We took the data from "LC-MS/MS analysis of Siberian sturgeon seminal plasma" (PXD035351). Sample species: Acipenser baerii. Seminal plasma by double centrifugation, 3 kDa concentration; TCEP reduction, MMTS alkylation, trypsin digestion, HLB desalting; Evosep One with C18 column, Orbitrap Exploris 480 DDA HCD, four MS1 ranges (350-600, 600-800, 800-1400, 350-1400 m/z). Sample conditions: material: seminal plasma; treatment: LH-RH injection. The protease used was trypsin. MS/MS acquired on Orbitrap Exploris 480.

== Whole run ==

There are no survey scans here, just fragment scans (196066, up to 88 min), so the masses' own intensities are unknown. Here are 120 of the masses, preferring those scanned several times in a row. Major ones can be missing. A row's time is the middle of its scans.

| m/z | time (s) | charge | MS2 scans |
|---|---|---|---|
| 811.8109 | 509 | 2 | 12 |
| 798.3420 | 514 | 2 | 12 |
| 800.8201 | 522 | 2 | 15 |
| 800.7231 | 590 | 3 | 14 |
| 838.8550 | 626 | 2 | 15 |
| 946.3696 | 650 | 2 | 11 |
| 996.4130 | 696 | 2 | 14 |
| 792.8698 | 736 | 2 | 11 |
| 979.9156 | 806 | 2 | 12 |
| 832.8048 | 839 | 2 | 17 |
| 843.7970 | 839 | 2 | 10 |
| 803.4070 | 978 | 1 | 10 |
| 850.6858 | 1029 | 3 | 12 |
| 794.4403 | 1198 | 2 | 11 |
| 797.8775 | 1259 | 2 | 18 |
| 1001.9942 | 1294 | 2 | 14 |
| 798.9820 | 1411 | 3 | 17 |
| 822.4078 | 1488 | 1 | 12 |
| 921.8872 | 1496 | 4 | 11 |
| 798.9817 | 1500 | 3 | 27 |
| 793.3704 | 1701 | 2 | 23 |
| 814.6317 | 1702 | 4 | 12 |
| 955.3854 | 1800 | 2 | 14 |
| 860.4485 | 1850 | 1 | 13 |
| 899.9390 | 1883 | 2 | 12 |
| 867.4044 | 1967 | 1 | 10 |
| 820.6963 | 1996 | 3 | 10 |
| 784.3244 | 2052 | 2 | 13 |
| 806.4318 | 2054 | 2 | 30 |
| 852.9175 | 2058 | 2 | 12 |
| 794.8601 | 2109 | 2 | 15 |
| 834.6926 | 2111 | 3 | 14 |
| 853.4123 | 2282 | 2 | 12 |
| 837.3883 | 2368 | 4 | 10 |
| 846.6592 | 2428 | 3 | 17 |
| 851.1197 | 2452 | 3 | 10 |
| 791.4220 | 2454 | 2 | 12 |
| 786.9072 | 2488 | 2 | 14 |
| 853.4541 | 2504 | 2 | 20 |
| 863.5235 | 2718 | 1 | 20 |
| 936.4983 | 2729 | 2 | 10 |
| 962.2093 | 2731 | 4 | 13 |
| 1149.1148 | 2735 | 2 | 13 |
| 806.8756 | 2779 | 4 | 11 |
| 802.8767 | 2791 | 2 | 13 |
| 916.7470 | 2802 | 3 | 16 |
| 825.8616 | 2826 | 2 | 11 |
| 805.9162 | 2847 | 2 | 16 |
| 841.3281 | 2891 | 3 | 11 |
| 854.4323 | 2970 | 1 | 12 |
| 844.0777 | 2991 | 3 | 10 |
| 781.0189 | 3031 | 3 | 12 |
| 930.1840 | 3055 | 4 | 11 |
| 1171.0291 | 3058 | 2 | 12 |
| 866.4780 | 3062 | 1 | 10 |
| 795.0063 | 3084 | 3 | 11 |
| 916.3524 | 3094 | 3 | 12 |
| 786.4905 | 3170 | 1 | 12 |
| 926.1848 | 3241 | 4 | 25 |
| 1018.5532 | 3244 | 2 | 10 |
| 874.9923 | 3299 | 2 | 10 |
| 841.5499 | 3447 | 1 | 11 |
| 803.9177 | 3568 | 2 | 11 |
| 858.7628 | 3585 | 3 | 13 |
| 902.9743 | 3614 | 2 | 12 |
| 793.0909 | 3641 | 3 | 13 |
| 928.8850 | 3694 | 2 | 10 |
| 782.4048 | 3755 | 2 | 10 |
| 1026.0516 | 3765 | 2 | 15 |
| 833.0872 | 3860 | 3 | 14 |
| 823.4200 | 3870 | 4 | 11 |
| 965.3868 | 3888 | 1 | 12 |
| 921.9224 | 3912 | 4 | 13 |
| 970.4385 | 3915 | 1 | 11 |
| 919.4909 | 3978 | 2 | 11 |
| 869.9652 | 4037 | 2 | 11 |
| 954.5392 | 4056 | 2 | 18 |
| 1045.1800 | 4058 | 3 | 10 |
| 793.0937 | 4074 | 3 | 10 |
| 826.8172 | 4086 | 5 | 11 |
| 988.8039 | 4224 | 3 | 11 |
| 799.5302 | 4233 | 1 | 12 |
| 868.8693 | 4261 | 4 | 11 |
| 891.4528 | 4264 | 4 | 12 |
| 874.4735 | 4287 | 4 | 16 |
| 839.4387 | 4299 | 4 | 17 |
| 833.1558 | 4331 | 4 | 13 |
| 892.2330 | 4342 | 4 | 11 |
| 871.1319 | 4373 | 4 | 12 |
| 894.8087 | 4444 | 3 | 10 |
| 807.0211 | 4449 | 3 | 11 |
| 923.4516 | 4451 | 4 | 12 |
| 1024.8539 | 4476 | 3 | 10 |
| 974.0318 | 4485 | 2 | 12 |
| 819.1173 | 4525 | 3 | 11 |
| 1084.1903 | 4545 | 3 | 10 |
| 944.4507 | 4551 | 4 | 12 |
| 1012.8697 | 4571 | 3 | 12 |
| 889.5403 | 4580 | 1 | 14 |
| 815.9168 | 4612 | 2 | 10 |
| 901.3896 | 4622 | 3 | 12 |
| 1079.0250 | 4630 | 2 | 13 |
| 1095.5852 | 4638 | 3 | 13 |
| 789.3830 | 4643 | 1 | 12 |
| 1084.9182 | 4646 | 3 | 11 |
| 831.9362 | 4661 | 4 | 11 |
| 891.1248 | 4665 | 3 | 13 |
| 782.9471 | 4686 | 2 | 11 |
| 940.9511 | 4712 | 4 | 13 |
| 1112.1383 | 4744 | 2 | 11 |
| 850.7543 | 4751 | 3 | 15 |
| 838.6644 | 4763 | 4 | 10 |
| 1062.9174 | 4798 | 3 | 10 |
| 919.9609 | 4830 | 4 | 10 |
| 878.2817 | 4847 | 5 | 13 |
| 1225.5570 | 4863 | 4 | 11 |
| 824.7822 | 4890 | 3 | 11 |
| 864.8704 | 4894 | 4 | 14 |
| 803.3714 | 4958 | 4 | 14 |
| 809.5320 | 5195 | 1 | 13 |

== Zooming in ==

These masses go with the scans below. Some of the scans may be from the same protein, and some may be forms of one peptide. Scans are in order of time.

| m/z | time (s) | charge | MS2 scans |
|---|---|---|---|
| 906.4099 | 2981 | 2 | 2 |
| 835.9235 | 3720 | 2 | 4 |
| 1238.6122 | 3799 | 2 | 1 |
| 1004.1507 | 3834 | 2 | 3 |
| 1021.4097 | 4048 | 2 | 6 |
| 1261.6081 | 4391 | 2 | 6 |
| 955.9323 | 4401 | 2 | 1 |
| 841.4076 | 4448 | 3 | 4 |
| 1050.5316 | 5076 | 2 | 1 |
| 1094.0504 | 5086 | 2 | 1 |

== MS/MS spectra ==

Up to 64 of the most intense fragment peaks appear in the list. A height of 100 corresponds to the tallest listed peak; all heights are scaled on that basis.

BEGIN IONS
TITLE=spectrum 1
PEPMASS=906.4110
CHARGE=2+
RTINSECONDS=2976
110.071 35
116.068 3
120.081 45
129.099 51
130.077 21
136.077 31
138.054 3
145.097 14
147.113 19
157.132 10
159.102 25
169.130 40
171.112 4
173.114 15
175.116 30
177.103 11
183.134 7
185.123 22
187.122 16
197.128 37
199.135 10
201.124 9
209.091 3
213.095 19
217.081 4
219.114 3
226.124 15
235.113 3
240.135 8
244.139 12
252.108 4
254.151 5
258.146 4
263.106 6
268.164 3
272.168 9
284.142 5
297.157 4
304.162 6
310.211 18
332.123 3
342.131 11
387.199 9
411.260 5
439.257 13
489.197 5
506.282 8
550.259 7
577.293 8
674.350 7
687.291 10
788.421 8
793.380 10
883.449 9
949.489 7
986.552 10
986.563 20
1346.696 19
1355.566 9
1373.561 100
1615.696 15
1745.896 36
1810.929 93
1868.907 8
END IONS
Assignment: PVLEPQAC(mmts)SQYYPDR 60%
From: Ovochymase-2 (EOD39_0509, A0A444U0Y8, Acipenser ruthenus), if the peptide is right
Matched peaks: 175.116 (y1), 387.199 (y3), 550.259 (y4), 1373.561 (y11), 687.291 (y11^2+), 1615.696 (y13), 197.128 (b2), 310.211 (b3), 439.257 (b4), 1355.566 (y11-H2O), 411.260 (a4), 297.157 (PQA internal), 136.077 (Imm-Y)

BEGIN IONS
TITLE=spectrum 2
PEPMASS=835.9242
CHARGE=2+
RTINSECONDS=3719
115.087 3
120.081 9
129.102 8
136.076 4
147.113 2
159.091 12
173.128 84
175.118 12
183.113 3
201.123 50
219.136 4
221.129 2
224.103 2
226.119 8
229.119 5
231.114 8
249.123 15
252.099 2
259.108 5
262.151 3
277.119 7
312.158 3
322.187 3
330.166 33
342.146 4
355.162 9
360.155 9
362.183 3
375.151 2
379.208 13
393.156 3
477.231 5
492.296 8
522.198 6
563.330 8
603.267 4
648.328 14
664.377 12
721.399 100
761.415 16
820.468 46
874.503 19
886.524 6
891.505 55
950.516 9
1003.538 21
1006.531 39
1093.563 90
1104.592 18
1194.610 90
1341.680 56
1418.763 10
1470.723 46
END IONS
Assignment: TVEFTSDAVGTALGFR 99%
From: Ovochymase-2 (EOD39_0509, A0A444U0Y8, Acipenser ruthenus)
Matched peaks: 175.118 (y1), 322.187 (y2), 379.208 (y3), 492.296 (y4), 563.330 (y5), 664.377 (y6), 721.399 (y7), 820.468 (y8), 891.505 (y9), 1006.531 (y10), 1093.563 (y11), 1194.610 (y12), 1341.680 (y13), 1470.723 (y14), 201.123 (b2), 330.166 (b3), 477.231 (b4), 362.183 (y3-NH3), 183.113 (b2-H2O), 312.158 (b3-H2O), 173.128 (a2), 221.129 (FT-CO internal), 229.119 (VE internal), 231.114 (FT-H2O internal), 249.123 (FT internal), 259.108 (EF-H2O internal), 277.119 (EF internal), 375.151 (TSDA internal), 120.081 (Imm-F)

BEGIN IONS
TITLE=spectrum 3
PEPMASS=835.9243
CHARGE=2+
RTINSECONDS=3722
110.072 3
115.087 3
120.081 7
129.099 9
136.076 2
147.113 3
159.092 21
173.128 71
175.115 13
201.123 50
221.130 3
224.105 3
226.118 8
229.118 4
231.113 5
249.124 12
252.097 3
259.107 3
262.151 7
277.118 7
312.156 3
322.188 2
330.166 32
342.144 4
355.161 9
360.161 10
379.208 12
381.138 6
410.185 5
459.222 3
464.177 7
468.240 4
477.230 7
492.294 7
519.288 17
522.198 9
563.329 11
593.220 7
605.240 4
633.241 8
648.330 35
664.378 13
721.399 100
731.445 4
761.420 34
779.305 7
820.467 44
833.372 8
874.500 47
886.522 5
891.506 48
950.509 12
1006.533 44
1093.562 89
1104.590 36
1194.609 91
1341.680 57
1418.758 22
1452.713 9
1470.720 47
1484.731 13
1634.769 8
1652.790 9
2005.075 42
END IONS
Same precursor as scan 2 and at about the same time. Recurring here: scan 2's y7, y8, y9, y10, y11, y12, y13 and y14.
Assignment: TVEFTSDAVGTALGFR 99%
From: Ovochymase-2 (EOD39_0509, A0A444U0Y8, Acipenser ruthenus)
Matched peaks: 322.188 (y2), 379.208 (y3), 492.294 (y4), 563.329 (y5), 664.378 (y6), 721.399 (y7), 820.467 (y8), 891.506 (y9), 1006.533 (y10), 1093.562 (y11), 1194.609 (y12), 1341.680 (y13), 1470.720 (y14), 201.123 (b2), 330.166 (b3), 477.230 (b4), 1452.713 (y14-H2O), 312.156 (b3-H2O), 459.222 (b4-H2O), 833.372 (b8-H2O), 173.128 (a2), 221.130 (FT-CO internal), 229.118 (VE internal), 231.113 (FT-H2O internal), 249.124 (FT internal), 259.107 (EF-H2O internal), 277.118 (EF internal), 120.081 (Imm-F)

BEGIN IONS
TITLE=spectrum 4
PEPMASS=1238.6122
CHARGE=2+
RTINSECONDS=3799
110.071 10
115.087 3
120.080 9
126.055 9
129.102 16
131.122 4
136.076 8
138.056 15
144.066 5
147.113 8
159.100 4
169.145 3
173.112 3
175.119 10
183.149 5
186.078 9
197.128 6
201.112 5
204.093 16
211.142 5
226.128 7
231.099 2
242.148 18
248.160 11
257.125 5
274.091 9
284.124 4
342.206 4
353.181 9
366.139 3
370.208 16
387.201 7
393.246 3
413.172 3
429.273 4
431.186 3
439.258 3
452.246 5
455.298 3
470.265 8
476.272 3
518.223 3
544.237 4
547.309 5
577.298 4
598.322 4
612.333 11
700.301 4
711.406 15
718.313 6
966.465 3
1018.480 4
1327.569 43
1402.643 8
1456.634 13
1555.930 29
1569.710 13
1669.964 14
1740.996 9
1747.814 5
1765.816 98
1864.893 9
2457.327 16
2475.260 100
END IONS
Assignment: LQQLEVPVLEPQACSQYYPDR 90%
From: Ovochymase-2 (EOD39_0509, A0A444U0Y8, Acipenser ruthenus)
Matched peaks: 175.119 (y1), 387.201 (y3), 1327.569 (y11), 1456.634 (y12), 1569.710 (y13), 1765.816 (y15), 1864.893 (y16), 242.148 (b2), 370.208 (b3), 612.333 (b5), 711.406 (b6), 1747.814 (y15-H2O), 353.181 (b3-NH3), 439.258 (LEVP internal), 470.265 (QLEV internal), 136.076 (Imm-Y)

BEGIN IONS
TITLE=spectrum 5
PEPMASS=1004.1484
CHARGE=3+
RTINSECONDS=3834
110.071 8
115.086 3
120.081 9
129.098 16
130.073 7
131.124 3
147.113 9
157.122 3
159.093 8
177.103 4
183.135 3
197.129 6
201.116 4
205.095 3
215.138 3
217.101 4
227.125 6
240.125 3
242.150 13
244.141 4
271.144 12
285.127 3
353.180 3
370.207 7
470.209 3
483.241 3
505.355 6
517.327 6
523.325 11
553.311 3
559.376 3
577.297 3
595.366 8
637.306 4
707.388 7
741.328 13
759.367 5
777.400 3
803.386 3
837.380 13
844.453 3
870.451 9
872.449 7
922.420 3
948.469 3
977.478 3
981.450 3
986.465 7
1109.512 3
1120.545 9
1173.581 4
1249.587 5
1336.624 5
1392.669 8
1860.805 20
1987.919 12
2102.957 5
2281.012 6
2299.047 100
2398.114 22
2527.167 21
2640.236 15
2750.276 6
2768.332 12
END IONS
Assignment: LQQLEVPVLEPQAC(mmts)SQYYPDRTTER with an M+1 precursor 80%
From: Ovochymase-2 (EOD39_0509, A0A444U0Y8, Acipenser ruthenus), if the peptide is right
Matched peaks: 777.400 (y6), 1860.805 (y15), 2102.957 (y17), 2299.047 (y19), 2398.114 (y20), 2527.167 (y21), 2640.236 (y22), 2768.332 (y23), 242.150 (b2), 370.207 (b3), 759.367 (y6-H2O), 2281.012 (y19-H2O), 2750.276 (y23-H2O), 353.180 (b3-NH3), 197.129 (VP internal)

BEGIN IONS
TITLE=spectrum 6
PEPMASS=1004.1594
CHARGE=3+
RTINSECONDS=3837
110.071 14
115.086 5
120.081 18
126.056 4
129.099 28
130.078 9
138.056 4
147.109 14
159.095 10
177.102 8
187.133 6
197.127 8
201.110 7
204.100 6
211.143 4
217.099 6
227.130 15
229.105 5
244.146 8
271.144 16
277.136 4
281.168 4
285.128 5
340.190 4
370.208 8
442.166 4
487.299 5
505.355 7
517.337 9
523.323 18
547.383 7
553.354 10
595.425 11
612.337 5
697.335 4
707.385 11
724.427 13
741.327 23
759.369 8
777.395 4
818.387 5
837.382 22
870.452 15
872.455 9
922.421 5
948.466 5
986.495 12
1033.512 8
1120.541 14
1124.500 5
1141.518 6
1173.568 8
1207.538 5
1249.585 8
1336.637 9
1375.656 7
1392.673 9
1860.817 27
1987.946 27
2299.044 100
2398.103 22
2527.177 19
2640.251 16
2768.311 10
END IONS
Assignment: LQQLEVPVLEPQAC(mmts)SQYYPDRTTER with an M+1 precursor 60%
From: Ovochymase-2 (EOD39_0509, A0A444U0Y8, Acipenser ruthenus), if the peptide is right
Matched peaks: 777.395 (y6), 1860.817 (y15), 2299.044 (y19), 2398.103 (y20), 2527.177 (y21), 2640.251 (y22), 2768.311 (y23), 370.208 (b3), 612.337 (b5), 759.369 (y6-H2O), 1141.518 (y19-NH3^2+), 1375.656 (y23-H2O^2+), 340.190 (LEP internal)

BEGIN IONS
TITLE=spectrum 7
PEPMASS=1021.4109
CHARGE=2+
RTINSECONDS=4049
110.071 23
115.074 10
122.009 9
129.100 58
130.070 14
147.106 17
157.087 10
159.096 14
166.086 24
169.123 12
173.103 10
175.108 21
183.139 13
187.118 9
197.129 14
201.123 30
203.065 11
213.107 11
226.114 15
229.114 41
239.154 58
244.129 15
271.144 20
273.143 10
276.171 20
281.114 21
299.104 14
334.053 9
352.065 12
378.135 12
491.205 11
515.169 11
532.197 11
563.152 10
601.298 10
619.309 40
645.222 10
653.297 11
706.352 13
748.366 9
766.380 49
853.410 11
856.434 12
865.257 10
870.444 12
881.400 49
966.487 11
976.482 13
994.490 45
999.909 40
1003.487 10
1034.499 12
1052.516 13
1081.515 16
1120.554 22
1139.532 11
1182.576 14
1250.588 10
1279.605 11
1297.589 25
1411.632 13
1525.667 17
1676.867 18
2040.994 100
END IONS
Assignment: VEFKDFDISTDGGNC(mmts)SDF 99%
From: Ovochymase-2 (EOD39_0509, A0A444U0Y8, Acipenser ruthenus)
Matched peaks: 166.086 (y1), 281.114 (y2), 229.114 (b2), 619.309 (b5), 766.380 (b6), 881.400 (b7), 994.490 (b8), 1081.515 (b9), 1182.576 (b10), 1297.589 (b11), 1411.632 (b13), 1525.667 (b14), 601.298 (b5-H2O), 748.366 (b6-H2O), 976.482 (b8-H2O), 1279.605 (b11-H2O), 201.123 (a2), 853.410 (a7), 966.487 (a8), 334.053 (C(mmts)SD-H2O internal), 352.065 (C(mmts)SD internal)

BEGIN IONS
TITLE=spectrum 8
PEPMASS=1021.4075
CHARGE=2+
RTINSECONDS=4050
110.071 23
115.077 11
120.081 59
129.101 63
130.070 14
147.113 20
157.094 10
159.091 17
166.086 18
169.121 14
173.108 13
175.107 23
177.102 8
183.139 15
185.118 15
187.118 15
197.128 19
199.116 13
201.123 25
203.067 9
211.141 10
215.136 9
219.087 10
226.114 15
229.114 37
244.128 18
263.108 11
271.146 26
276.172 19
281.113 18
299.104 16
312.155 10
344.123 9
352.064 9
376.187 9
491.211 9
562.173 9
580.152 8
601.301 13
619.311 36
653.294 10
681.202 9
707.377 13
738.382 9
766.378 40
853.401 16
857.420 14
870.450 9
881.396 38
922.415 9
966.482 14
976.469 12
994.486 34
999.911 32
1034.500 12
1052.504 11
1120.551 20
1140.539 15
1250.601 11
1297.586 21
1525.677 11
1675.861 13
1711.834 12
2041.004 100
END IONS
The same precursor as scan 7 and at about the same time. Recurring here: scan 7's b5, b6, b7, b8, b11, b14, y1 and y2.
Assignment: VEFKDFDISTDGGNC(mmts)SDF 99%
From: Ovochymase-2 (EOD39_0509, A0A444U0Y8, Acipenser ruthenus)
Matched peaks: 166.086 (y1), 281.113 (y2), 376.187 (b3), 619.311 (b5), 766.378 (b6), 881.396 (b7), 994.486 (b8), 1297.586 (b11), 1525.677 (b14), 601.301 (b5-H2O), 976.469 (b8-H2O), 201.123 (a2), 738.382 (a6), 352.064 (C(mmts)SD internal), 491.211 (DFDI internal), 120.081 (Imm-F)

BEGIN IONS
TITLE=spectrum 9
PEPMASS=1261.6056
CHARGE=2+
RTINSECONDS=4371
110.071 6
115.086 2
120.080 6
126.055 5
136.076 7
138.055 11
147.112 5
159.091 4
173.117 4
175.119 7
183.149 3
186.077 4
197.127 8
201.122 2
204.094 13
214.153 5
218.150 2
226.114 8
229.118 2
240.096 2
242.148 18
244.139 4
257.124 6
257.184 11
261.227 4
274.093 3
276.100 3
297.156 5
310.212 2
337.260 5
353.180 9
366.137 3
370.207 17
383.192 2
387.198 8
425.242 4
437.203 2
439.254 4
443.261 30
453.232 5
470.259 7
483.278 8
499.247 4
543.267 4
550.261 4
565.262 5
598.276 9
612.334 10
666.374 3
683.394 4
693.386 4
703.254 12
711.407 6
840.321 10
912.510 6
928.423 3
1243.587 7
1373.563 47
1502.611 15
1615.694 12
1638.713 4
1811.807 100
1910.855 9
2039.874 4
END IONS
Compared with scan 4, this peptide measures about 45.99 Da heavier. The peaks in common include scan 4's b2, b3, b5, b6, y1 and y3. Moved by the same mass: scan 4's y11 to 1373.563, y12 to 1502.611, y13 to 1615.694, y15 to 1811.807, y16 to 1910.855.
Assignment: LQQLEVPVLEPQAC(mmts)SQYYPDR 99%
From: Ovochymase-2 (EOD39_0509, A0A444U0Y8, Acipenser ruthenus)
Matched peaks: 175.119 (y1), 387.198 (y3), 550.261 (y4), 928.423 (y7), 1373.563 (y11), 1502.611 (y12), 1615.694 (y13), 1811.807 (y15), 1910.855 (y16), 242.148 (b2), 370.207 (b3), 612.334 (b5), 711.407 (b6), 353.180 (b3-NH3), 693.386 (b6-H2O), 214.153 (a2), 197.127 (VP internal), 201.122 (EV-CO internal), 229.118 (EV internal), 257.124 (QQ internal), 297.156 (PQA internal), 310.212 (PVL internal), 425.242 (EVPV internal), 439.254 (LEVP internal), 470.259 (QLEV internal), 499.247 (QQLE internal), 136.076 (Imm-Y)

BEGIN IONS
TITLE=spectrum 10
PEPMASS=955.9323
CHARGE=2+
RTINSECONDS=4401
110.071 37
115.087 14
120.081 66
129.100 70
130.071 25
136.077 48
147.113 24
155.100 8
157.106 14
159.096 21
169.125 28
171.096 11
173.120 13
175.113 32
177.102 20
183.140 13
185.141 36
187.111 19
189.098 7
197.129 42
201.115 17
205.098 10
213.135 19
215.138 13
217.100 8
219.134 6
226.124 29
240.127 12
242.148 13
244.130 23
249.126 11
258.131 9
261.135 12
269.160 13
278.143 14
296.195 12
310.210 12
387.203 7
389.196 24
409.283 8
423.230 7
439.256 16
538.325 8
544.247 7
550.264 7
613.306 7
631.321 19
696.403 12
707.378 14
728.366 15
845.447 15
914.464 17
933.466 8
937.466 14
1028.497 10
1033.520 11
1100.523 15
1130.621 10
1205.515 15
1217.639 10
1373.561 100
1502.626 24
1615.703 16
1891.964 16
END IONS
Compared with scan 9, this peptide measures about 611.35 Da lighter. Shared peaks include that scan's y3, y4, y11, y12 and y13.
Assignment: VPVLEPQAC(mmts)SQYYPDR 65%
From: Ovochymase-2 (EOD39_0509, A0A444U0Y8, Acipenser ruthenus), if the peptide is right
Matched peaks: 387.203 (y3), 550.264 (y4), 1373.561 (y11), 1502.626 (y12), 1615.703 (y13), 197.129 (b2), 296.195 (b3), 409.283 (b4), 538.325 (b5), 439.256 (PVLE internal), 136.077 (Imm-Y)

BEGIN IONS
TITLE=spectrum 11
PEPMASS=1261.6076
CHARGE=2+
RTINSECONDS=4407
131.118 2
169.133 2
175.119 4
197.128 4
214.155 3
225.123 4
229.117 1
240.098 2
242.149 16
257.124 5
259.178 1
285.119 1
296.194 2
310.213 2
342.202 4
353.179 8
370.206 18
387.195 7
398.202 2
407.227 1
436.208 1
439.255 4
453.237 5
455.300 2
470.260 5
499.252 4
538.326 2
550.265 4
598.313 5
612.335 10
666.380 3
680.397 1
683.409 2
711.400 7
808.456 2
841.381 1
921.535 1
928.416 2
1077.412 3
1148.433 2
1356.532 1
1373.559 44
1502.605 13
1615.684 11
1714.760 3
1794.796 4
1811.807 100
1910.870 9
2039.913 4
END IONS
The same precursor as scan 9. Recurring here: scan 9's y3, y4, y7, y11, y12, y13, y15 and y16.
Assignment: LQQLEVPVLEPQAC(mmts)SQYYPDR 99%
From: Ovochymase-2 (EOD39_0509, A0A444U0Y8, Acipenser ruthenus)
Matched peaks: 175.119 (y1), 387.195 (y3), 550.265 (y4), 841.381 (y6), 928.416 (y7), 1077.412 (y8), 1148.433 (y9), 1373.559 (y11), 1502.605 (y12), 1615.684 (y13), 1714.760 (y14), 1811.807 (y15), 1910.870 (y16), 2039.913 (y17), 242.149 (b2), 370.206 (b3), 612.335 (b5), 711.400 (b6), 808.456 (b7), 1356.532 (y11-NH3), 1794.796 (y15-NH3), 225.123 (b2-NH3), 353.179 (b3-NH3), 214.155 (a2), 683.409 (a6), 169.133 (VP-CO internal), 197.128 (VP internal), 229.117 (EV internal), 257.124 (QQ internal), 296.194 (VPV internal), 310.213 (PVL internal), 342.202 (LEV internal), 439.255 (LEVP internal), 470.260 (QLEV internal), 499.252 (QQLE internal)

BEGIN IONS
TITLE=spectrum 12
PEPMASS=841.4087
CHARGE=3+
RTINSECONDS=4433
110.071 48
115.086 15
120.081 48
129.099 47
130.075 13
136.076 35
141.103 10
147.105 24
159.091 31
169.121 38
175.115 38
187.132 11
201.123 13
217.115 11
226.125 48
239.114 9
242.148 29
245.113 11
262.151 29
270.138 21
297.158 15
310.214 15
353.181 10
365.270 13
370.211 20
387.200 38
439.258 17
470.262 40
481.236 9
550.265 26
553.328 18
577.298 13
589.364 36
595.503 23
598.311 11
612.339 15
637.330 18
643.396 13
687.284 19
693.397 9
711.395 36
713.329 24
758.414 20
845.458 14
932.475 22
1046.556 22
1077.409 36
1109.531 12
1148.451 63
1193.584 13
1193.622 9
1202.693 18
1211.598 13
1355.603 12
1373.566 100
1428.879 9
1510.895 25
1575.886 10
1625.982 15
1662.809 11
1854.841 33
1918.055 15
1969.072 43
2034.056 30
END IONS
Same neutral mass as scan 11, in a different charge state and at about the same time. Recurring here: that scan's b3, b5, b6, y3, y4, y8, y9 and y11.
Assignment: LQQLEVPVLEPQAC(mmts)SQYYPDR 99%
From: Ovochymase-2 (EOD39_0509, A0A444U0Y8, Acipenser ruthenus)
Matched peaks: 387.200 (y3), 550.265 (y4), 713.329 (y5), 1077.409 (y8), 1148.451 (y9), 1373.566 (y11), 687.284 (y11^2+), 242.148 (b2), 370.211 (b3), 612.339 (b5), 711.395 (b6), 353.181 (b3-NH3), 693.397 (b6-H2O), 297.158 (PQA internal), 310.214 (PVL internal), 439.258 (LEVP internal), 470.262 (QLEV internal), 136.076 (Imm-Y)

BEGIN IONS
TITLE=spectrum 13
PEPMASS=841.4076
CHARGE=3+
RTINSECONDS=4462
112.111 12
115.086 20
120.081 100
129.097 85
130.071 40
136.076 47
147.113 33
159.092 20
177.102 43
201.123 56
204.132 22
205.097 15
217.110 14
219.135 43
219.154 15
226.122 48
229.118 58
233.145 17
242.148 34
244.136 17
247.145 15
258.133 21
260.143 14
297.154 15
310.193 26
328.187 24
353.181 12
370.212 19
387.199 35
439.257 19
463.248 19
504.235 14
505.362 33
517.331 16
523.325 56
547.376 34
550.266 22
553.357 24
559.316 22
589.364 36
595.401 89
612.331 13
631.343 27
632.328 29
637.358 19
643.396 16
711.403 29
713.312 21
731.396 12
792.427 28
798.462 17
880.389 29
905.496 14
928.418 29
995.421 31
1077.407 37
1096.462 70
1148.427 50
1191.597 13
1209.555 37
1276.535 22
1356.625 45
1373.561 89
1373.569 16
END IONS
Same neutral mass as scan 11, in a different charge state. Recurring here: scan 11's b5, b6, y3, y4, y7, y8, y9 and y11.
Assignment: LQQLEVPVLEPQAC(mmts)SQYYPDR 99%
From: Ovochymase-2 (EOD39_0509, A0A444U0Y8, Acipenser ruthenus)
Matched peaks: 387.199 (y3), 550.266 (y4), 713.312 (y5), 928.418 (y7), 1077.407 (y8), 1148.427 (y9), 1373.561 (y11), 242.148 (b2), 370.212 (b3), 612.331 (b5), 711.403 (b6), 353.181 (b3-NH3), 297.154 (PQA internal), 439.257 (LEVP internal), 136.076 (Imm-Y)

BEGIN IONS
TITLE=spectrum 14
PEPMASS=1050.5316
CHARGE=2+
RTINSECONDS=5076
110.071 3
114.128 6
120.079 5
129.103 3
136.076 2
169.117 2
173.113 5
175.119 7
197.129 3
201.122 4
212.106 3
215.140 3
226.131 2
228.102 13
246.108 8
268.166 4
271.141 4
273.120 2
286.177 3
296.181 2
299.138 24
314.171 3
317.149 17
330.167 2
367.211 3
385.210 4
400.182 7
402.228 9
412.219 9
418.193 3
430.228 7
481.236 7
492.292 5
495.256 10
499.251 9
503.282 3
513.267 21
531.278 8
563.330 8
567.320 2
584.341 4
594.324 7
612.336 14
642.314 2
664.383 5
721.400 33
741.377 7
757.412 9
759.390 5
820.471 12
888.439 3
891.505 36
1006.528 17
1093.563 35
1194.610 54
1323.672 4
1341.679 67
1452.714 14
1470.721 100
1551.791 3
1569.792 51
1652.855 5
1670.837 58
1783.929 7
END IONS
Relative to scan 3, this peptide measures about 429.21 Da heavier. The peaks in common include scan 3's y7, y8, y9, y10, y11, y12, y13 and y14. Shifted by that mass: scan 3's b3 to 759.390 (b8 here).
Assignment: SGTALTVEFTSDAVGTALGFR 99%
From: Ovochymase-2 (EOD39_0509, A0A444U0Y8, Acipenser ruthenus)
Matched peaks: 175.119 (y1), 492.292 (y4), 563.330 (y5), 664.383 (y6), 721.400 (y7), 820.471 (y8), 891.505 (y9), 1006.528 (y10), 1093.563 (y11), 1194.610 (y12), 1341.679 (y13), 1470.721 (y14), 1569.792 (y15), 1670.837 (y16), 1783.929 (y17), 246.108 (b3), 317.149 (b4), 430.228 (b5), 531.278 (b6), 759.390 (b8), 495.256 (y10-NH3^2+), 1323.672 (y13-H2O), 1452.714 (y14-H2O), 1551.791 (y15-H2O), 299.138 (b4-H2O), 412.219 (b5-H2O), 513.267 (b6-H2O), 612.336 (b7-H2O), 741.377 (b8-H2O), 888.439 (b9-H2O), 503.282 (a6), 197.129 (LT-H2O internal), 201.122 (TV internal), 215.140 (LT internal), 268.166 (TAL-H2O internal), 286.177 (TAL internal), 330.167 (TVE internal), 120.079 (Imm-F)

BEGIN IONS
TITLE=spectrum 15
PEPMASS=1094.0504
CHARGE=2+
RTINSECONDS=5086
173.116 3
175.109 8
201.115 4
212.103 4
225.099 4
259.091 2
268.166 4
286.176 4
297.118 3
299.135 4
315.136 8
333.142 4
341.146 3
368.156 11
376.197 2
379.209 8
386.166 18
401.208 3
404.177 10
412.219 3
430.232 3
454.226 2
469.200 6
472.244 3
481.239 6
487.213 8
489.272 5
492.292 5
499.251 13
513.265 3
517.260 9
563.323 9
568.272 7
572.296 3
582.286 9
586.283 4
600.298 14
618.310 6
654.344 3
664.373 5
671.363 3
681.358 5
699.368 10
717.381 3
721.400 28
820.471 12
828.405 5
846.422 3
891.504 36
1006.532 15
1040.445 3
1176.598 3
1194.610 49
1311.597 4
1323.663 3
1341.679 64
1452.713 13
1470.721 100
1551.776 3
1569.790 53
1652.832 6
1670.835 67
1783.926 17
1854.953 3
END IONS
Compared with scan 14, the neutral mass is about 87.04 Da heavier. Shared peaks include scan 14's y9, y10, y12, y13, y14, y15, y16 and y17. Shifted by that mass: that scan's b3 to 333.142 (b4 here), b4 to 404.177 (b5 here), b5 to 517.260 (b6 here), b6 to 618.310 (b7 here), b8 to 846.422 (b9 here).
Assignment: SSGTALTVEFTSDAVGTALGFR 99%
From: Ovochymase-2 (EOD39_0509, A0A444U0Y8, Acipenser ruthenus)
Matched peaks: 379.209 (y3), 492.292 (y4), 664.373 (y6), 721.400 (y7), 820.471 (y8), 891.504 (y9), 1006.532 (y10), 1194.610 (y12), 1341.679 (y13), 1470.721 (y14), 1569.790 (y15), 1670.835 (y16), 1783.926 (y17), 1854.953 (y18), 333.142 (b4), 404.177 (b5), 517.260 (b6), 618.310 (b7), 717.381 (b8), 846.422 (b9), 1176.598 (y12-H2O), 1323.663 (y13-H2O), 1452.713 (y14-H2O), 1551.776 (y15-H2O), 1652.832 (y16-H2O), 386.166 (b5-H2O), 499.251 (b6-H2O), 600.298 (b7-H2O), 699.368 (b8-H2O), 828.405 (b9-H2O), 268.166 (TAL-H2O internal), 286.176 (TAL internal)

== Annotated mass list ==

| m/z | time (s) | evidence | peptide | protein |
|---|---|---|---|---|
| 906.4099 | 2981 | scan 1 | PVLEPQAC(mmts)SQYYPDR (uncertain) | Ovochymase-2 (A0A444U0Y8), if the peptide is right |
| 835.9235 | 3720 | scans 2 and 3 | TVEFTSDAVGTALGFR | Ovochymase-2 (A0A444U0Y8) |
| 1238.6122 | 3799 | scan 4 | LQQLEVPVLEPQACSQYYPDR | Ovochymase-2 (A0A444U0Y8) |
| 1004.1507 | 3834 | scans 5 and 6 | LQQLEVPVLEPQAC(mmts)SQYYPDRTTER with an M+1 precursor (uncertain) | Ovochymase-2 (A0A444U0Y8), if the peptide is right |
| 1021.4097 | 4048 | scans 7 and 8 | VEFKDFDISTDGGNC(mmts)SDF | Ovochymase-2 (A0A444U0Y8) |
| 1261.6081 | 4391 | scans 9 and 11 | LQQLEVPVLEPQAC(mmts)SQYYPDR | Ovochymase-2 (A0A444U0Y8) |
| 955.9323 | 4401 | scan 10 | VPVLEPQAC(mmts)SQYYPDR (uncertain) | Ovochymase-2 (A0A444U0Y8), if the peptide is right |
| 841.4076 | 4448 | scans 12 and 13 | LQQLEVPVLEPQAC(mmts)SQYYPDR | Ovochymase-2 (A0A444U0Y8) |
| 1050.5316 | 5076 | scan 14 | SGTALTVEFTSDAVGTALGFR | Ovochymase-2 (A0A444U0Y8) |
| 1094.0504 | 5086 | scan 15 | SSGTALTVEFTSDAVGTALGFR | Ovochymase-2 (A0A444U0Y8) |

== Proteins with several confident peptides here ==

- Scans 2, 3, 4, 7, 8, 9, 11, 12, 13, 14 and 15: 5 peptides of Ovochymase-2 (EOD39_0509, A0A444U0Y8, Acipenser ruthenus). These scans cover residues 575-595, 765-782 and 810-831 of its 842 residues. Scans 1, 5, 6 and 10 may belong here too.